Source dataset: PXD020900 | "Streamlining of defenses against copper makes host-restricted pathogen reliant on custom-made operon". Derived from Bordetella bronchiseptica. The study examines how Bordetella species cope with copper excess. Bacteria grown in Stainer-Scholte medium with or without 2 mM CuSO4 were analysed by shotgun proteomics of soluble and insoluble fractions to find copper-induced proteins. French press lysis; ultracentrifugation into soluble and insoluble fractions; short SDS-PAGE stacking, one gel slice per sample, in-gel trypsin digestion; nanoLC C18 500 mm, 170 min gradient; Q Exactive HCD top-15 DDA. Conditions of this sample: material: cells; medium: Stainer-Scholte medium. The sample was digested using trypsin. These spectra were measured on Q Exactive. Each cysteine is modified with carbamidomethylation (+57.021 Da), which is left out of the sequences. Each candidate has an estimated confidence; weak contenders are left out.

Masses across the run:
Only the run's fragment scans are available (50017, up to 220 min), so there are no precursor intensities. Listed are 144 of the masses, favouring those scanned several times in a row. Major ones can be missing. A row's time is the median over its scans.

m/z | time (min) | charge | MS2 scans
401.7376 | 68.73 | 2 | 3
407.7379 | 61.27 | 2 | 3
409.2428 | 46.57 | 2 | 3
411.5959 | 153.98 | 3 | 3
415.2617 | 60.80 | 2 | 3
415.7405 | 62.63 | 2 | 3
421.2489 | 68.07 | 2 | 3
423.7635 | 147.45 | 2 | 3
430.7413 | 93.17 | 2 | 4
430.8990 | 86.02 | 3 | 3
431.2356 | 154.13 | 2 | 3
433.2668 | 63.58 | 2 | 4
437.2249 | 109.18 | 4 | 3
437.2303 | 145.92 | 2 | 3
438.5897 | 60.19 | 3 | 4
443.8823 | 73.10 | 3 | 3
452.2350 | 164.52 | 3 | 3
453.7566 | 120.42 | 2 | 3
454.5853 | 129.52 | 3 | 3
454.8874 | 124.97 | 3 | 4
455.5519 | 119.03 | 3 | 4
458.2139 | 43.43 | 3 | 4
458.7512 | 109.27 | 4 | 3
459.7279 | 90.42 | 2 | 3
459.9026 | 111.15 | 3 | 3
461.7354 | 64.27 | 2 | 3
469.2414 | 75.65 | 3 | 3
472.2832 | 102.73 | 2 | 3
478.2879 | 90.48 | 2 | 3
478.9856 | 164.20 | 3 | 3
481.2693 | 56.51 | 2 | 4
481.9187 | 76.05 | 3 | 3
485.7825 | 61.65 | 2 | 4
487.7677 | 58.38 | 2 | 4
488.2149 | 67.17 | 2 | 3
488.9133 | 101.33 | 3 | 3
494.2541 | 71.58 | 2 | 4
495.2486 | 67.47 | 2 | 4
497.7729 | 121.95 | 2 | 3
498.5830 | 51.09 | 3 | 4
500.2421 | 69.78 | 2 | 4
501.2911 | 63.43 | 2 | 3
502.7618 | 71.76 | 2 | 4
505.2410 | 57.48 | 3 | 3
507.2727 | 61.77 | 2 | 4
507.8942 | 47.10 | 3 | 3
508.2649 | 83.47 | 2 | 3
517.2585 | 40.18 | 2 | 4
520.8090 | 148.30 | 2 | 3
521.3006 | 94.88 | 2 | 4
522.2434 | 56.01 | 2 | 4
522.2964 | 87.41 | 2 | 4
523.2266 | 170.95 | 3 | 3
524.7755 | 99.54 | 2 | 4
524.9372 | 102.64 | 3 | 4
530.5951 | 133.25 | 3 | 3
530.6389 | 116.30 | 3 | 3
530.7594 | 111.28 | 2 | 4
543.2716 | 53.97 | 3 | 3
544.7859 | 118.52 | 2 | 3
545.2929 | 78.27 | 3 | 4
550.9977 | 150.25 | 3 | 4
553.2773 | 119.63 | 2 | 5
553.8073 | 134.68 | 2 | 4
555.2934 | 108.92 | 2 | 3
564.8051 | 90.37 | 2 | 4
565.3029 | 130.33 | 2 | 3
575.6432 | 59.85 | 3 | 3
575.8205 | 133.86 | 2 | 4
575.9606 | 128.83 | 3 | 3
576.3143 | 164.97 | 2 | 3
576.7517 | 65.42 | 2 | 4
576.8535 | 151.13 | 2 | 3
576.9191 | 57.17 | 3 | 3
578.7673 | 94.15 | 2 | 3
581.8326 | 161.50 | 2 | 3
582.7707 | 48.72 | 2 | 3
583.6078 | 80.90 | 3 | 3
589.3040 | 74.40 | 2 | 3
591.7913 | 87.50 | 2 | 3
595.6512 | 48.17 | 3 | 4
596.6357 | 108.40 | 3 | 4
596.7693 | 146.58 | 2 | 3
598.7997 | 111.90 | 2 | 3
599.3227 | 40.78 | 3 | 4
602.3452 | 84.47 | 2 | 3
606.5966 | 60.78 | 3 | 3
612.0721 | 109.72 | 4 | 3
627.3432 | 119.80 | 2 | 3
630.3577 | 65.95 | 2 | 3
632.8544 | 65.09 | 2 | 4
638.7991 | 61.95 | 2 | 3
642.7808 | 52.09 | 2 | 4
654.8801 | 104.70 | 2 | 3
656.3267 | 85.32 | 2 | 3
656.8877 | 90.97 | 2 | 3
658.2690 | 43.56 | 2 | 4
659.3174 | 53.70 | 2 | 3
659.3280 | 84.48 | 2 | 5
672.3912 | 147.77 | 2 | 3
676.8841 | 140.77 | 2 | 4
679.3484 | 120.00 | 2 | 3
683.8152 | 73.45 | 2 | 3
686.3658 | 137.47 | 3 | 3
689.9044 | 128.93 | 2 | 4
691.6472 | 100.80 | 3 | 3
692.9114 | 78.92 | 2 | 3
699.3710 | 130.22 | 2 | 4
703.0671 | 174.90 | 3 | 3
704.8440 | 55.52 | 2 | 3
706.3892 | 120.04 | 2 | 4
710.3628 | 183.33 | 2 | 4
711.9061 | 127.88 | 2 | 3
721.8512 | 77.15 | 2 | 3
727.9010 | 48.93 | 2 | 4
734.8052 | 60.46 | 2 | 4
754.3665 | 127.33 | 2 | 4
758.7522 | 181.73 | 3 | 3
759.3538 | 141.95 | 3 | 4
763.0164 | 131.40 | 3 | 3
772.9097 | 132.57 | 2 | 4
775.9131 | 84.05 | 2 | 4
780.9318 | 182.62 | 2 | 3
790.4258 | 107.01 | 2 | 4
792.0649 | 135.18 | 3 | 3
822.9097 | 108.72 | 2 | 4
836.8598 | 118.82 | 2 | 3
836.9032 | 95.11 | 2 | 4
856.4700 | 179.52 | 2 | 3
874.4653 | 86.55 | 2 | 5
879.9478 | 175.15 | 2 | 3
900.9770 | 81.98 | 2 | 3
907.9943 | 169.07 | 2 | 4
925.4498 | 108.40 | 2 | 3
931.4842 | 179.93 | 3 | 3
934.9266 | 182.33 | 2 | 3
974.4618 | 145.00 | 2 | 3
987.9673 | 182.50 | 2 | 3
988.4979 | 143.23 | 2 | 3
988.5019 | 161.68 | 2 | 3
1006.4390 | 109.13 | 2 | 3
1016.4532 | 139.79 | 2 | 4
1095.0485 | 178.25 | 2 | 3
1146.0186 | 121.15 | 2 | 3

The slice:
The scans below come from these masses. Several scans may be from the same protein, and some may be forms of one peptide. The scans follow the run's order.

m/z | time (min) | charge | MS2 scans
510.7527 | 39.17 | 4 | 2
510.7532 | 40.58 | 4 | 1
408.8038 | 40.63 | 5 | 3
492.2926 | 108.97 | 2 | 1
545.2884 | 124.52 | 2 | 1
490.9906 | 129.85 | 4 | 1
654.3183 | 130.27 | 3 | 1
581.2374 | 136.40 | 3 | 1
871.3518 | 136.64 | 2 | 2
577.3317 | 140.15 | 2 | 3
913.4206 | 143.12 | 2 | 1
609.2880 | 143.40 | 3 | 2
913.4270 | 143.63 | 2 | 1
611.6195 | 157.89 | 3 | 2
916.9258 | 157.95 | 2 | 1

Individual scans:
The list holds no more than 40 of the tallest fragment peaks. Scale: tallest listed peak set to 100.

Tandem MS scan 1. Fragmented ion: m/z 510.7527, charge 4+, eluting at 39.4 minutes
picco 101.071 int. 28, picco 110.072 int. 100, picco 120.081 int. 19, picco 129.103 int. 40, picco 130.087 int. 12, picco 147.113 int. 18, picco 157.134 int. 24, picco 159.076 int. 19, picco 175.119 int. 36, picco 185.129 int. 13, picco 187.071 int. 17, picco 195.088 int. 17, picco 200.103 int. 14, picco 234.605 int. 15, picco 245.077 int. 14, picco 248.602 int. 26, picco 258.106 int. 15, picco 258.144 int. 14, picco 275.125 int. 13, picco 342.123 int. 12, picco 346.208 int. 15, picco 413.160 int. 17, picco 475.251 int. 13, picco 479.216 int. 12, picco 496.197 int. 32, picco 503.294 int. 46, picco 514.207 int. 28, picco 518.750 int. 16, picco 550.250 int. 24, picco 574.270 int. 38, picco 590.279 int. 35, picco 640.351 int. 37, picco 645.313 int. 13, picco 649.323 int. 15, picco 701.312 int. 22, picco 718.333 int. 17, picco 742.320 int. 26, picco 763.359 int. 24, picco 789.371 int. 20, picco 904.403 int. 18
Annotated peaks: 175.119 y1 +R | 503.294 y5 | 640.351 y6 +H | 518.750 y10++ | 479.216 b4 | 550.250 b5 +A | 649.323 b6 +V | 763.359 b7 +N | 574.270 y11-NH3++ | 258.144 int. GTV | 101.071 imm Q | 110.072 imm H | 120.081 imm F
Putative peptide: GFHHAVNIQGSDHHGTVAR, probability 90%
Source protein: Arginine--tRNA ligase (argS, Q7WDQ0)

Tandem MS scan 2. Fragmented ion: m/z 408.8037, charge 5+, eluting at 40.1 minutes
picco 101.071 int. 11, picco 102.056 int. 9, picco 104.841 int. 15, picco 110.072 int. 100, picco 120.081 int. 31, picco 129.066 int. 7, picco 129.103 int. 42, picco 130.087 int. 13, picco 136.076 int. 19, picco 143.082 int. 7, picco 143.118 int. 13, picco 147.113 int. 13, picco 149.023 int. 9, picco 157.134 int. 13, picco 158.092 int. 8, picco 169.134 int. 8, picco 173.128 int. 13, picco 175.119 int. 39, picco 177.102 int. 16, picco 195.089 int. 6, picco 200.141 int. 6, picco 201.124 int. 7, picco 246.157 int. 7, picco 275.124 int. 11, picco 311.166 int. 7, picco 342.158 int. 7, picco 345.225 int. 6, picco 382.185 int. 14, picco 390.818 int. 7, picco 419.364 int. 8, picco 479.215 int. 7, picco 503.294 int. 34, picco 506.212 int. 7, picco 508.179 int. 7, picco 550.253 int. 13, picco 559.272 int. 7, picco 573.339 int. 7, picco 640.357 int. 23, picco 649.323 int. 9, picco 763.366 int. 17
Same neutral mass as scan 1, in a different charge state. Shared peaks include scan 1's b4, b5, b6, b7, y1, y5 and y6.
Annotated peaks: 175.119 y1 +R | 246.157 y2 +A | 345.225 y3 +V | 503.294 y5 +GT | 640.357 y6 +H | 342.158 b3 +GFH | 479.215 b4 +H | 550.253 b5 +A | 649.323 b6 +V | 763.366 b7 +N | 382.185 b7++ | 158.092 y1-NH3 | 177.102 a2 | 173.128 int. TV-CO | 195.089 int. HG | 201.124 int. TV | 275.124 int. HH | 101.071 imm Q | 110.072 imm H | 120.081 imm F
Putative peptide: GFHHAVNIQGSDHHGTVAR, probability 99%
Source protein: Arginine--tRNA ligase (argS, Q7WDQ0)

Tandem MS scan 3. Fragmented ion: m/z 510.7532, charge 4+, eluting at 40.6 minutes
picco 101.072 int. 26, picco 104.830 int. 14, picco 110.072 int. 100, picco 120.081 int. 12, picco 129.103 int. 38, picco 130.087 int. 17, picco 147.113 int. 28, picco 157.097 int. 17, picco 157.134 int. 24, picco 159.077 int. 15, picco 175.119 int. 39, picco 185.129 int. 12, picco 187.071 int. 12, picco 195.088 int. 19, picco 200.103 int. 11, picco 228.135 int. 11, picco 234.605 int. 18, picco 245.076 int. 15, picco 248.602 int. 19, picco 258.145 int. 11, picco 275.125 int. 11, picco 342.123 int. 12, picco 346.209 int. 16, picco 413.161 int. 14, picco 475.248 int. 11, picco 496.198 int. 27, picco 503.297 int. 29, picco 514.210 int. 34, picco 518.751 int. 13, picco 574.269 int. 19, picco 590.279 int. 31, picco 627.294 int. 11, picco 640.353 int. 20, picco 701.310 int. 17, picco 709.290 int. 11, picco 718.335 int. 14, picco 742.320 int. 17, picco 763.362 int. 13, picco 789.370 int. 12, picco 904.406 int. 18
The same neutral mass as scan 2, in a different charge state and at about the same time. The peaks in common include scan 2's b7, y1, y5 and y6.
Annotated peaks: 175.119 y1 +R | 503.297 y5 | 640.353 y6 +H | 518.751 y10++ | 763.362 b7 | 574.269 y11-NH3++ | 258.145 int. GTV | 101.072 imm Q | 110.072 imm H | 120.081 imm F
Putative peptide: GFHHAVNIQGSDHHGTVAR, probability 90%
Source protein: Arginine--tRNA ligase (argS, Q7WDQ0)
Further peaks fit a co-eluting peptide: HGM[+15.9949]ATLDAQDEAQK, 3+, precursor 510.90. Ions: 147.113 y1 | 195.088 b2 | 342.123 b3 | 346.209 y3 | 413.161 b4 | 514.210 b5 | 590.279 y5 | 627.294 b6 | 718.335 y6 | 742.320 b7 | 789.370 y7 | 904.406 y8

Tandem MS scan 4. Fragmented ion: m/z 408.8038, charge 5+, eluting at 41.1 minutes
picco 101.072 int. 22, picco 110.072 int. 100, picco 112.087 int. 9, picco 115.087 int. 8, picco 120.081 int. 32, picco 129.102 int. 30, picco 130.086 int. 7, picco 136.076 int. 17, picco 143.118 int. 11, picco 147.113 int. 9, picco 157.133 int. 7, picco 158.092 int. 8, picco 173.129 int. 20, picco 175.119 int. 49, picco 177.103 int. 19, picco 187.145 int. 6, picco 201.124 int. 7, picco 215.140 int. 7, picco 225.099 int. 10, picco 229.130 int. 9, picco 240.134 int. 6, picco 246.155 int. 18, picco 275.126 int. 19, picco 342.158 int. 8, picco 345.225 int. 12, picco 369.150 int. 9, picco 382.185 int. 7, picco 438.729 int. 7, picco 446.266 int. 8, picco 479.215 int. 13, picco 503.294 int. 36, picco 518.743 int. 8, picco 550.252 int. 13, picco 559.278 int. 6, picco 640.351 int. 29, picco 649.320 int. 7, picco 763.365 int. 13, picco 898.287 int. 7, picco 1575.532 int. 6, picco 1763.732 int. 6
The same precursor as scan 2. The peaks in common include that scan's b6, b7, b7++, y1, y2, y3, y5 and y6.
Annotated peaks: 175.119 y1 +R | 246.155 y2 +A | 345.225 y3 +V | 503.294 y5 +GT | 640.351 y6 +H | 518.743 y10++ | 342.158 b3 +GFH | 479.215 b4 +H | 550.252 b5 +A | 649.320 b6 +V | 763.365 b7 +N | 382.185 b7++ | 438.729 b8++ +I | 158.092 y1-NH3 | 229.130 y2-NH3 | 177.103 a2 | 173.129 int. TV-CO | 201.124 int. TV | 275.126 int. HH | 101.072 imm Q | 110.072 imm H | 112.087 imm R-NH3 | 120.081 imm F
Putative peptide: GFHHAVNIQGSDHHGTVAR, probability 99%
Source protein: Arginine--tRNA ligase (argS, Q7WDQ0)

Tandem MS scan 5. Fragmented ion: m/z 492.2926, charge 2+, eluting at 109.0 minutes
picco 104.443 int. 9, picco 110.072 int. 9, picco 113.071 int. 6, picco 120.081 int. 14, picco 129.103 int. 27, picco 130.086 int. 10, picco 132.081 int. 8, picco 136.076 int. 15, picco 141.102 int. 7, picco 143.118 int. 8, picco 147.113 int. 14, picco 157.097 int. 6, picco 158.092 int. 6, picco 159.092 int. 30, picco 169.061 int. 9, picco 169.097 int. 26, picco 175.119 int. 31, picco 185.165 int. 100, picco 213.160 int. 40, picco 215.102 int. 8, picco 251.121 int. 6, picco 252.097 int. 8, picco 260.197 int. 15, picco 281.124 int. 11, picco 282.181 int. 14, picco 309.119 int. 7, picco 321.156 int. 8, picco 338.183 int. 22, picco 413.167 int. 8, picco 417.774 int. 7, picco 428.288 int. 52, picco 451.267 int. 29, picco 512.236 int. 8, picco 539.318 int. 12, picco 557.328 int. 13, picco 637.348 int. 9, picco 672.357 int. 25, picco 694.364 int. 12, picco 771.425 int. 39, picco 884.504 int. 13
Annotated peaks: 147.113 y1 +K | 260.197 y2 +L | 428.288 y4 +PA | 557.328 y5 +E | 672.357 y6 +D | 771.425 y7 +V | 884.504 y8 +L | 213.160 b2 +VL | 129.103 y1-H2O | 130.086 y1-NH3 | 539.318 y5-H2O | 185.165 a2 | 141.102 int. PA-CO | 169.097 int. PA | 215.102 int. VD | 282.181 int. PAL | 413.167 int. DEPA
Putative peptide: VLVDEPALK, probability 99%
Source protein: Arginine--tRNA ligase (argS, Q7WDQ0)

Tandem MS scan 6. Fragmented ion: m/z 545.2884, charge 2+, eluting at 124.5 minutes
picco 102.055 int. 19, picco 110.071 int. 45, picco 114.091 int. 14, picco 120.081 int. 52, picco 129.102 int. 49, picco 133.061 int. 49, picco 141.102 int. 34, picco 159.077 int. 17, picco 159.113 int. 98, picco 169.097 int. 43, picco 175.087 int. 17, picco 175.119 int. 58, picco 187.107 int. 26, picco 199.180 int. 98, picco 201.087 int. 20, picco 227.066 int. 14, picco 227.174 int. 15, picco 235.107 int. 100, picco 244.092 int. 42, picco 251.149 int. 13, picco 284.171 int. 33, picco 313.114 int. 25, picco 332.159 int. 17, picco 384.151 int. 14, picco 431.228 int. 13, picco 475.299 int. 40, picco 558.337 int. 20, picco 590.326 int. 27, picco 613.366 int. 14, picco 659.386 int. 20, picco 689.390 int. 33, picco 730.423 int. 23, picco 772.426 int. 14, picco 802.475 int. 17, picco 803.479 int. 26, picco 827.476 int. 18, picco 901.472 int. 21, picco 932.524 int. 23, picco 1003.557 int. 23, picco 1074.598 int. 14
Annotated peaks: 284.171 y2 +HK | 659.386 y5 +YVL | 730.423 y6 +A | 827.476 y7 +P | 129.102 y1-H2O | 235.107 a2 | 332.159 a3 | 431.228 int. PAYV | 110.071 imm H | 120.081 imm F
Putative peptide: DFPAYVLHK, probability 99%
Source protein: Arginine--tRNA ligase (argS, Q7WDQ0)
Further peaks fit a co-eluting peptide: LIDQSAAEIVDTAKR, 3+, precursor 543.96. Ions: 175.119 y1 | 227.174 b2 | 475.299 y4 | 590.326 y5 | 689.390 y6 | 802.475 y7

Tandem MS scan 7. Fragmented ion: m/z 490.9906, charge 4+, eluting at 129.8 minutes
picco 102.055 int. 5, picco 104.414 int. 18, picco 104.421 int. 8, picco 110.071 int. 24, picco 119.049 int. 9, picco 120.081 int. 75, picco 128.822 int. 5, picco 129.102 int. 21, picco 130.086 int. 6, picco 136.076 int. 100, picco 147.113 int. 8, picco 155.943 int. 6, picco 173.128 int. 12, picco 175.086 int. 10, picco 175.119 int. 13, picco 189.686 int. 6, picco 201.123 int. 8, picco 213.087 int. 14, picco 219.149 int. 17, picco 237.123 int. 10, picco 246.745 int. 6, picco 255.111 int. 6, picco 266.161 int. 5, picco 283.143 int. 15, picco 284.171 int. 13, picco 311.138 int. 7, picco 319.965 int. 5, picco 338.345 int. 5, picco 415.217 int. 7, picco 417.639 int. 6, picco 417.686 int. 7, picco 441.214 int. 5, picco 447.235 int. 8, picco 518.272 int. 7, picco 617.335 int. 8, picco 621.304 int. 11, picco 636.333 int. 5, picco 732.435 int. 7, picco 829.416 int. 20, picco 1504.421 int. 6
Annotated peaks: 147.113 y1 +K | 284.171 y2 +H | 447.235 y3 +Y | 518.272 y4 +A | 617.335 y5 +V | 829.416 y7 +PD | 415.217 y7++ | 129.102 y1-H2O | 130.086 y1-NH3 | 266.161 y2-H2O | 441.214 b5-H2O | 213.087 int. PD | 283.143 int. YF-CO | 311.138 int. YF | 102.055 imm E | 110.071 imm H | 120.081 imm F | 136.076 imm Y
Putative peptide: KSEGGYTYFVPDVAYHK, probability 90%
Source protein: Arginine--tRNA ligase (argS, Q7WDQ0)

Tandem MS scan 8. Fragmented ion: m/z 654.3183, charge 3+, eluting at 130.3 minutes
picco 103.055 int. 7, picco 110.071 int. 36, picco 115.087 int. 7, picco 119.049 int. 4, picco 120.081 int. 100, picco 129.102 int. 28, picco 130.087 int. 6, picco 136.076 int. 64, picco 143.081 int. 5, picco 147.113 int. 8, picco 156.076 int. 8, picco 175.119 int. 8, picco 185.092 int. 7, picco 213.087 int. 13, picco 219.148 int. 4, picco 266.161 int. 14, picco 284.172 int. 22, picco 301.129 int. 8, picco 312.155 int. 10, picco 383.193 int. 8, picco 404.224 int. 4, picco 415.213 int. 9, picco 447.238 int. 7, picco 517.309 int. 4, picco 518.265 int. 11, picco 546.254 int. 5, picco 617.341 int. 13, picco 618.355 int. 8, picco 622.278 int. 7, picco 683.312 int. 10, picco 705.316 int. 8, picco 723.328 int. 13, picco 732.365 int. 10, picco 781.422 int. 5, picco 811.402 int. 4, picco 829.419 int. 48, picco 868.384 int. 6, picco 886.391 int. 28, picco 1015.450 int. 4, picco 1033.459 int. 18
Same neutral mass as scan 7, at another charge and at about the same time. The peaks in common include scan 7's y1, y2, y3, y4, y5, y7 and y7++.
Annotated peaks: 147.113 y1 +K | 284.172 y2 +H | 447.238 y3 +Y | 518.265 y4 +A | 617.341 y5 +V | 732.365 y6 +D | 829.419 y7 +P | 415.213 y7++ | 622.278 b6 | 723.328 b7 +T | 886.391 b8 +Y | 1033.459 b9 +F | 129.102 y1-H2O | 130.087 y1-NH3 | 266.161 y2-H2O | 811.402 y7-H2O | 705.316 b7-H2O | 868.384 b8-H2O | 1015.450 b9-H2O | 185.092 int. PD-CO | 213.087 int. PD | 301.129 int. YH | 312.155 int. VPD | 383.193 int. PDVA | 546.254 int. PDVAY | 683.312 int. PDVAYH | 110.071 imm H | 120.081 imm F | 136.076 imm Y
Putative peptide: KSEGGYTYFVPDVAYHK, probability 99%
Source protein: Arginine--tRNA ligase (argS, Q7WDQ0)
Further peaks fit a co-eluting peptide: AALESVHLDDKYTLTAGR, 3+, precursor 654.01. Ions: 143.081 b2 | 175.119 y1 | 404.224 y4 | 517.309 y5 | 618.355 y6 | 781.422 y7

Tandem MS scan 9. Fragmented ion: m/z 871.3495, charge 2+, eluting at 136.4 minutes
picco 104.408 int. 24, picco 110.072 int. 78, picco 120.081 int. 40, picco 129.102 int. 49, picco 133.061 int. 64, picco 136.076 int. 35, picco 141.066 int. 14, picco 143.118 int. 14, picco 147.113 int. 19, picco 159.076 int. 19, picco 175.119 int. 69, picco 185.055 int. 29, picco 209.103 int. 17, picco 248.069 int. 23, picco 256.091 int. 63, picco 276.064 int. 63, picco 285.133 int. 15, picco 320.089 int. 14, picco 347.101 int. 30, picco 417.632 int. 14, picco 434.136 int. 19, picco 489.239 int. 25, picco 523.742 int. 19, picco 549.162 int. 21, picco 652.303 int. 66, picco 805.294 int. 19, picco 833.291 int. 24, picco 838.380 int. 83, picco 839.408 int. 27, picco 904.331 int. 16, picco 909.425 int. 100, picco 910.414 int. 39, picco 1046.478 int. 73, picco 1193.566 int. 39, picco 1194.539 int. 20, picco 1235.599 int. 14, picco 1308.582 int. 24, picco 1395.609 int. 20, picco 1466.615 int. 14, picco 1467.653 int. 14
Annotated peaks: 175.119 y1 +R | 489.239 y4 +NAE | 652.303 y5 +Y | 838.380 y6 +W | 909.425 y7 +A | 1046.478 y8 +H | 523.742 y8++ | 1193.566 y9 +F | 1308.582 y10 +D | 1395.609 y11 +S | 276.064 b2 +DC | 347.101 b3 +A | 434.136 b4 +S | 549.162 b5 +D | 833.291 b7 +FH | 904.331 b8 +A | 248.069 a2 | 805.294 a7 | 141.066 int. AS-H2O | 159.076 int. AS | 209.103 int. HA | 285.133 int. FH | 110.072 imm H | 120.081 imm F | 136.076 imm Y
Putative peptide: DCASDFHAWYNAER, probability 90%
Source protein: Arginine--tRNA ligase (argS, Q7WDQ0)

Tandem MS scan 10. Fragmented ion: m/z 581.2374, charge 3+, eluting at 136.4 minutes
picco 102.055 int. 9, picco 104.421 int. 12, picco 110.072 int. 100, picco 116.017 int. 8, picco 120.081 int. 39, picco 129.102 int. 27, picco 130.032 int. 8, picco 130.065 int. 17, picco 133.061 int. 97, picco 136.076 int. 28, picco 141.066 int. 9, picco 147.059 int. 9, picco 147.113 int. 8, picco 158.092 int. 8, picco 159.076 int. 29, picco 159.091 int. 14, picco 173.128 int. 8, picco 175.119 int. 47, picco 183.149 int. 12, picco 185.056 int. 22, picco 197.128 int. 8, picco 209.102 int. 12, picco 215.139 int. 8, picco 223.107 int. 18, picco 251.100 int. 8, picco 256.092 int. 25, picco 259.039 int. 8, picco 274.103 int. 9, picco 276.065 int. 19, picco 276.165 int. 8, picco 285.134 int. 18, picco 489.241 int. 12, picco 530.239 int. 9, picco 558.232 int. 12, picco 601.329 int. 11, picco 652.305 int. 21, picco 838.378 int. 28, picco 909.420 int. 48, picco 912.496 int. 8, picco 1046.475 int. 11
Same neutral mass as scan 9, in a different charge state and at about the same time. The peaks in common include that scan's b2, y1, y4, y5, y6, y7 and y8.
Annotated peaks: 175.119 y1 +R | 489.241 y4 +NAE | 652.305 y5 +Y | 838.378 y6 +W | 909.420 y7 +A | 1046.475 y8 +H | 276.065 b2 +DC | 158.092 y1-NH3 | 141.066 int. AS-H2O | 159.076 int. AS | 209.102 int. HA | 256.092 int. ASD-H2O | 274.103 int. ASD | 285.134 int. FH | 102.055 imm E | 110.072 imm H | 120.081 imm F | 136.076 imm Y | 159.091 imm W
Putative peptide: DCASDFHAWYNAER, probability 99%
Source protein: Arginine--tRNA ligase (argS, Q7WDQ0)

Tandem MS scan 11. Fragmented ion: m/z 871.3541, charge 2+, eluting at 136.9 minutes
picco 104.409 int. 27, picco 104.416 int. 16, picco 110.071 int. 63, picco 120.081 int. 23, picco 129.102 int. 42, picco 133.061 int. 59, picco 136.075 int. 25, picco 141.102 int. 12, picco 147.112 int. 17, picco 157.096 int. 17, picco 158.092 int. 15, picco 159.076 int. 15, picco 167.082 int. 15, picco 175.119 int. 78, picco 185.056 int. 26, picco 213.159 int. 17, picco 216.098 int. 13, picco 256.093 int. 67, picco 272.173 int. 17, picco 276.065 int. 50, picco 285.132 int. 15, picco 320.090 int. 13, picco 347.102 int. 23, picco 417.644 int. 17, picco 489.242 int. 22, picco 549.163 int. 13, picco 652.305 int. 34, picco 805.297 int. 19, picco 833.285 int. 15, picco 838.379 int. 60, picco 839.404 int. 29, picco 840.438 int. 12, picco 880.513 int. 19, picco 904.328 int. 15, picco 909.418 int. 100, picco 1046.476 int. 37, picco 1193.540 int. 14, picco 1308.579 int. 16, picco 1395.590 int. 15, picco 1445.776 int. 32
The same neutral mass as scan 10, at another charge. Shared peaks include that scan's b2, y1, y4, y5, y6, y7 and y8.
Annotated peaks: 175.119 y1 +R | 489.242 y4 +NAE | 652.305 y5 +Y | 838.379 y6 +W | 909.418 y7 +A | 1046.476 y8 +H | 1193.540 y9 +F | 1308.579 y10 +D | 1395.590 y11 +S | 276.065 b2 +DC | 347.102 b3 +A | 549.163 b5 +SD | 833.285 b7 +FH | 904.328 b8 +A | 158.092 y1-NH3 | 805.297 a7 | 159.076 int. AS | 285.132 int. FH | 110.071 imm H | 120.081 imm F | 136.075 imm Y
Putative peptide: DCASDFHAWYNAER, probability 99%
Source protein: Arginine--tRNA ligase (argS, Q7WDQ0)

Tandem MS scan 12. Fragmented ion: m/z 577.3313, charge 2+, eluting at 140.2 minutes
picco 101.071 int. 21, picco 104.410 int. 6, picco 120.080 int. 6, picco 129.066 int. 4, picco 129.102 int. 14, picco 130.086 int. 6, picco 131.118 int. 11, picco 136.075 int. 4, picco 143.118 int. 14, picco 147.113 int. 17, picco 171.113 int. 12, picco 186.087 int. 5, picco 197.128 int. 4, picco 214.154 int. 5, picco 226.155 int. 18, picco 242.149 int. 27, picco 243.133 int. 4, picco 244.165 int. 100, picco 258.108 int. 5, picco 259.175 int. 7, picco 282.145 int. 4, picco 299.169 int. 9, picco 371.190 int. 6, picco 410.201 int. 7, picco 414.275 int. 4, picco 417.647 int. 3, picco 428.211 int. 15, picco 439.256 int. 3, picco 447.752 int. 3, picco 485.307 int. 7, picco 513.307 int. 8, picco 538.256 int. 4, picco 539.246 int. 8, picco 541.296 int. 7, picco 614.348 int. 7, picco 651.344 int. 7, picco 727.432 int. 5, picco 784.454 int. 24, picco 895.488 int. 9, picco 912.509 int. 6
Annotated peaks: 147.113 y1 +K | 244.165 y2 +P | 414.275 y4 +GI | 485.307 y5 +A | 614.348 y6 +E | 727.432 y7 +L | 784.454 y8 +G | 912.509 y9 +Q | 129.066 b2 +AG | 242.149 b3 +L | 129.102 y1-H2O | 130.086 y1-NH3 | 226.155 y2-H2O | 895.488 y9-NH3 | 447.752 y9-H2O++ | 410.201 b5-NH3 | 651.344 b7-H2O | 101.071 a2 | 214.154 a3 | 143.118 int. GL-CO | 171.113 int. GL | 186.087 int. QG | 243.133 int. LE | 258.108 int. EAG | 299.169 int. GLQ | 371.190 int. GLEA | 428.211 int. QGLE
Putative peptide: AGLQGLEAGIPK, probability 99%
Source protein: Arginine--tRNA ligase (argS, Q7WDQ0)

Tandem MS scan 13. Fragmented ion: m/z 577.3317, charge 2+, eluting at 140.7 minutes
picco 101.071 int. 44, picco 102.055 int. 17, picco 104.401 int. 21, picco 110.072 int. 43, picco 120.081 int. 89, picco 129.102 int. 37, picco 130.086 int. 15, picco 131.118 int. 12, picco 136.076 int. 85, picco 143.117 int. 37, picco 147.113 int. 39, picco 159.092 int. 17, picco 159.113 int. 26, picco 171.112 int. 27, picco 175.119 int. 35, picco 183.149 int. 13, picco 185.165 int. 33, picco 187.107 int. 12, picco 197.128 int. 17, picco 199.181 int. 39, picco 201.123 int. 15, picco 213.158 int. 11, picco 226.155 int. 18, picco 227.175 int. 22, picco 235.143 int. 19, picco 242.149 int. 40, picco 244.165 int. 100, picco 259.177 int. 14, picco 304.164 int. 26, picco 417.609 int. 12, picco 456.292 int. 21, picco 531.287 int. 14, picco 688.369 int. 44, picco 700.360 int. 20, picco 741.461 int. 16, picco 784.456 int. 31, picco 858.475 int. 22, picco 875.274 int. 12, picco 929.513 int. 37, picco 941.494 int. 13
Same precursor as scan 12. Recurring here: scan 12's b3, y1, y2 and y8.
Annotated peaks: 147.113 y1 +K | 244.165 y2 +P | 784.456 y8 | 242.149 b3 +AGL | 129.102 y1-H2O | 130.086 y1-NH3 | 226.155 y2-H2O | 101.071 a2 | 102.055 imm E
Putative peptide: AGLQGLEAGIPK, probability 90%
Source protein: Arginine--tRNA ligase (argS, Q7WDQ0)

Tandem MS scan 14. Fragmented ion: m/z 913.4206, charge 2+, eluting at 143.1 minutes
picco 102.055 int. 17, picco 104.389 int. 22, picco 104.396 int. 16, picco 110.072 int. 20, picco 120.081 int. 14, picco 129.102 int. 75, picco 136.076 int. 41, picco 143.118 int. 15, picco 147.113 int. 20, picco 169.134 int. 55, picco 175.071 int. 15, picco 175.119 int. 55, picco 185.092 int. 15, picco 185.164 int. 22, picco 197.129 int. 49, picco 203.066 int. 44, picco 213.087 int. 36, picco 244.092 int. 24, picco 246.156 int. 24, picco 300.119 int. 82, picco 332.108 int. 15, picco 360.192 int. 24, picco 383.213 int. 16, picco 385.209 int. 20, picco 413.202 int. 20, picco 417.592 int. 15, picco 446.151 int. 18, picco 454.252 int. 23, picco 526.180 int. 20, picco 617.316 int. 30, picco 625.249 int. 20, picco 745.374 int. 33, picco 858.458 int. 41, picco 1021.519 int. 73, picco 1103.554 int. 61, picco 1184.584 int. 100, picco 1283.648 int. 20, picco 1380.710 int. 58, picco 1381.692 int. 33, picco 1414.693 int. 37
Annotated peaks: 175.119 y1 +R | 246.156 y2 +A | 383.213 y3 +H | 454.252 y4 +A | 617.316 y5 +Y | 745.374 y6 +Q | 858.458 y7 +I | 1021.519 y8 +Y | 1184.584 y9 +Y | 1283.648 y10 +V | 1380.710 y11 +P | 203.066 b2 +SD | 332.108 b3 +E | 446.151 b4 +N | 526.180 b5-NH3 | 625.249 b6-NH3 | 175.071 a2 | 169.134 int. PV-CO | 197.129 int. PV | 244.092 int. EN | 360.192 int. PVY | 102.055 imm E | 110.072 imm H | 136.076 imm Y
Putative peptide: SDENPVYYIQYAHAR, probability 90%
Source protein: Arginine--tRNA ligase (argS, Q7WDQ0)

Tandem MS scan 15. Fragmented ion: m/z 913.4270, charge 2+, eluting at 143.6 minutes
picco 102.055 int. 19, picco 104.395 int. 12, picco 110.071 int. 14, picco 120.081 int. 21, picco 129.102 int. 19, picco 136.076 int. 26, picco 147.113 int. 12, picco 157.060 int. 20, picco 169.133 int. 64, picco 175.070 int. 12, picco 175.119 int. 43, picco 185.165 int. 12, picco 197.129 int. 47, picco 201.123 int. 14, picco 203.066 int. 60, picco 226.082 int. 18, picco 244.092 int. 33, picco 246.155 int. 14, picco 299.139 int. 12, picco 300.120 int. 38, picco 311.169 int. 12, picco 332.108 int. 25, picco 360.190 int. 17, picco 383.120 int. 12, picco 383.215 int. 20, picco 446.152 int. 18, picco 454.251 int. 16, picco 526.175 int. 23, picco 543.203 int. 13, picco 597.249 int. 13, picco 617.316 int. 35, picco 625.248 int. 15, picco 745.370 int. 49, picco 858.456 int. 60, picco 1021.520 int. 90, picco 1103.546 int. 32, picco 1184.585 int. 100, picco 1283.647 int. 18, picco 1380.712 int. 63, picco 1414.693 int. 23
Same precursor as scan 14. Shared peaks include scan 14's y4, y5, y6, y7, y8, y9, y10 and y11.
Annotated peaks: 175.119 y1 +R | 246.155 y2 +A | 383.215 y3 +H | 454.251 y4 +A | 617.316 y5 +Y | 745.370 y6 +Q | 858.456 y7 +I | 1021.520 y8 +Y | 1184.585 y9 +Y | 1283.647 y10 +V | 1380.712 y11 +P | 203.066 b2 +SD | 332.108 b3 +E | 446.152 b4 +N | 543.203 b5 +P | 526.175 b5-NH3 | 625.248 b6-NH3 | 175.070 a2 | 169.133 int. PV-CO | 197.129 int. PV | 226.082 int. EN-H2O | 244.092 int. EN | 311.169 int. NPV | 360.190 int. PVY | 102.055 imm E | 110.071 imm H | 136.076 imm Y
Putative peptide: SDENPVYYIQYAHAR, probability 99%
Source protein: Arginine--tRNA ligase (argS, Q7WDQ0)

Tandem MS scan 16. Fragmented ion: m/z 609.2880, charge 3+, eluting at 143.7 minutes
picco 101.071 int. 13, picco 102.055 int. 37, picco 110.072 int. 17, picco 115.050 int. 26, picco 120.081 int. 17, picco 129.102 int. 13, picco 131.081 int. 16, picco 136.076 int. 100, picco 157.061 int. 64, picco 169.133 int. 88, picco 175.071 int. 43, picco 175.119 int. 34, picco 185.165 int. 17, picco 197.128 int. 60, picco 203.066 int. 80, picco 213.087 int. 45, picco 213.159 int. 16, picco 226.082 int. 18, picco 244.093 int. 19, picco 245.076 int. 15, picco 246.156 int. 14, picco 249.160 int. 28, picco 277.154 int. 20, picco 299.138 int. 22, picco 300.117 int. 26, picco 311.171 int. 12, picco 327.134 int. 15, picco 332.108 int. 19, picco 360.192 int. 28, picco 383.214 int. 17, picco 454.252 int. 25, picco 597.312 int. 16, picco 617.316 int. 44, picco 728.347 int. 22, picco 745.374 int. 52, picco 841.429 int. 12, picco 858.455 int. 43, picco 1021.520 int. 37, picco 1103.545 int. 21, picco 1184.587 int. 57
The same neutral mass as scan 15, in a different charge state and at about the same time. The peaks in common include that scan's y2, y3, y4, y5, y6, y7, y8 and y9.
Annotated peaks: 175.119 y1 +R | 246.156 y2 +A | 383.214 y3 +H | 454.252 y4 +A | 617.316 y5 +Y | 745.374 y6 +Q | 858.455 y7 +I | 1021.520 y8 +Y | 1184.587 y9 +Y | 203.066 b2 +SD | 332.108 b3 +E | 728.347 y6-NH3 | 841.429 y7-NH3 | 175.071 a2 | 169.133 int. PV-CO | 197.128 int. PV | 226.082 int. EN-H2O | 244.093 int. EN | 245.076 int. DE | 249.160 int. YI-CO | 277.154 int. YI | 299.138 int. YY-CO | 311.171 int. NPV | 327.134 int. YY | 360.192 int. PVY | 101.071 imm Q | 102.055 imm E | 110.072 imm H | 136.076 imm Y
Putative peptide: SDENPVYYIQYAHAR, probability 99%
Source protein: Arginine--tRNA ligase (argS, Q7WDQ0)

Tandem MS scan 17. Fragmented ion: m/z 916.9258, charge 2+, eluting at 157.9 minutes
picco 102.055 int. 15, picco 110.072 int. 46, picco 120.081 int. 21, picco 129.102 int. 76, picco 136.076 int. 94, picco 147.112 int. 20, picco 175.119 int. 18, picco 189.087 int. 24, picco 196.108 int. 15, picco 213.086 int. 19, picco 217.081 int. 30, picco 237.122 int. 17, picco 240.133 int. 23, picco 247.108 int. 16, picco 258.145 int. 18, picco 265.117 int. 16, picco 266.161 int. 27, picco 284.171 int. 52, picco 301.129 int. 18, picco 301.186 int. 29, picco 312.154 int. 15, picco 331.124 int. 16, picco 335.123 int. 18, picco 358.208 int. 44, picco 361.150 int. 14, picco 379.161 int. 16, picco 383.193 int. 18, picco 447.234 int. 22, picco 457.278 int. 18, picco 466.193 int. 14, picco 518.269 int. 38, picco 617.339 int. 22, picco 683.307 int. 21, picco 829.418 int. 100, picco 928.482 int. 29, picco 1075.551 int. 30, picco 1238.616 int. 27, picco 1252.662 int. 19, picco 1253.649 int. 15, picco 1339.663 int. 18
Relative to scan 8, this peptide measures about 128.10 Da lighter. The peaks in common include that scan's y1, y2, y3, y4, y5 and y7.
Annotated peaks: 147.112 y1 +K | 284.171 y2 +H | 447.234 y3 +Y | 518.269 y4 +A | 617.339 y5 +V | 829.418 y7 +PD | 928.482 y8 +V | 1075.551 y9 +F | 1238.616 y10 +Y | 1339.663 y11 +T | 217.081 b2 +SE | 331.124 b4 +GG | 129.102 y1-H2O | 266.161 y2-H2O | 189.087 a2 | 213.086 int. PD | 237.122 int. YT-CO | 247.108 int. YT-H2O | 265.117 int. YT | 301.129 int. YH | 312.154 int. VPD | 379.161 int. GGYT | 383.193 int. PDVA | 102.055 imm E | 110.072 imm H | 120.081 imm F | 136.076 imm Y
Putative peptide: SEGGYTYFVPDVAYHK, probability 99%
Source protein: Arginine--tRNA ligase (argS, Q7WDQ0)

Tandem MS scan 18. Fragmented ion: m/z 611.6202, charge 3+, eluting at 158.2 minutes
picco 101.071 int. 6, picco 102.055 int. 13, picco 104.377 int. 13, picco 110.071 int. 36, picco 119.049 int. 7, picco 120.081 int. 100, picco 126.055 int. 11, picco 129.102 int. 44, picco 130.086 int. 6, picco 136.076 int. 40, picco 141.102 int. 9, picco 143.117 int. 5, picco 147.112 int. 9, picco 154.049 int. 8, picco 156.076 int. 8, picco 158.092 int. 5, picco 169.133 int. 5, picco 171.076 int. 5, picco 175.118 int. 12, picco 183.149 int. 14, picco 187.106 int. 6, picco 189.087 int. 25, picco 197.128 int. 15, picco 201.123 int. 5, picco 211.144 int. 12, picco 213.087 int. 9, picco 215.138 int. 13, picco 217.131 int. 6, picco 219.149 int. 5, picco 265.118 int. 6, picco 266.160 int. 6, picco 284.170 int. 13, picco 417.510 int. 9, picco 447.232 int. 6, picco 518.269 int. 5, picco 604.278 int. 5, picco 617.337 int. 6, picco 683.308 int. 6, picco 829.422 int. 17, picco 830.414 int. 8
Same neutral mass as scan 17, in a different charge state and at about the same time. Recurring here: that scan's y1, y2, y3, y4, y5 and y7.
Annotated peaks: 147.112 y1 +K | 284.170 y2 +H | 447.232 y3 +Y | 518.269 y4 +A | 617.337 y5 +V | 829.422 y7 +PD | 129.102 y1-H2O | 130.086 y1-NH3 | 266.160 y2-H2O | 189.087 a2 | 169.133 int. VP-CO | 197.128 int. VP | 213.087 int. PD | 265.118 int. YT | 683.308 int. PDVAYH | 102.055 imm E | 110.071 imm H | 120.081 imm F | 136.076 imm Y
Putative peptide: SEGGYTYFVPDVAYHK, probability 90%
Source protein: Arginine--tRNA ligase (argS, Q7WDQ0)

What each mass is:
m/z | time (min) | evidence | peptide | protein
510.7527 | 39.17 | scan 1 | GFHHAVNIQGSDHHGTVAR | argS
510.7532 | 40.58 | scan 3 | GFHHAVNIQGSDHHGTVAR | argS
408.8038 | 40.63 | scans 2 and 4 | GFHHAVNIQGSDHHGTVAR | argS
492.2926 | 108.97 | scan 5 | VLVDEPALK | argS
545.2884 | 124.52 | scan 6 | DFPAYVLHK | argS
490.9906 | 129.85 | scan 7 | KSEGGYTYFVPDVAYHK | argS
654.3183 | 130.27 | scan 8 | KSEGGYTYFVPDVAYHK | argS
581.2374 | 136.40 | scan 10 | DCASDFHAWYNAER | argS
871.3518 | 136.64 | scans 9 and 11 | DCASDFHAWYNAER | argS
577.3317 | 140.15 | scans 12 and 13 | AGLQGLEAGIPK | argS
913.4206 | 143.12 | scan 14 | SDENPVYYIQYAHAR | argS
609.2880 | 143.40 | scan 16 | SDENPVYYIQYAHAR | argS
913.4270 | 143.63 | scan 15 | SDENPVYYIQYAHAR | argS
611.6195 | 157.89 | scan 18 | SEGGYTYFVPDVAYHK | argS
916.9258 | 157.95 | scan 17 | SEGGYTYFVPDVAYHK | argS

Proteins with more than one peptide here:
- Scans 1, 2, 3, 4, 5, 6, 7, 8, 9, 10, 11, 12, 13, 14, 15, 16, 17 and 18: 8 peptides of Arginine--tRNA ligase (argS, Q7WDQ0). These scans cover residues 314-330, 336-354, 357-377, 436-450 and 510-532 of its 561 residues.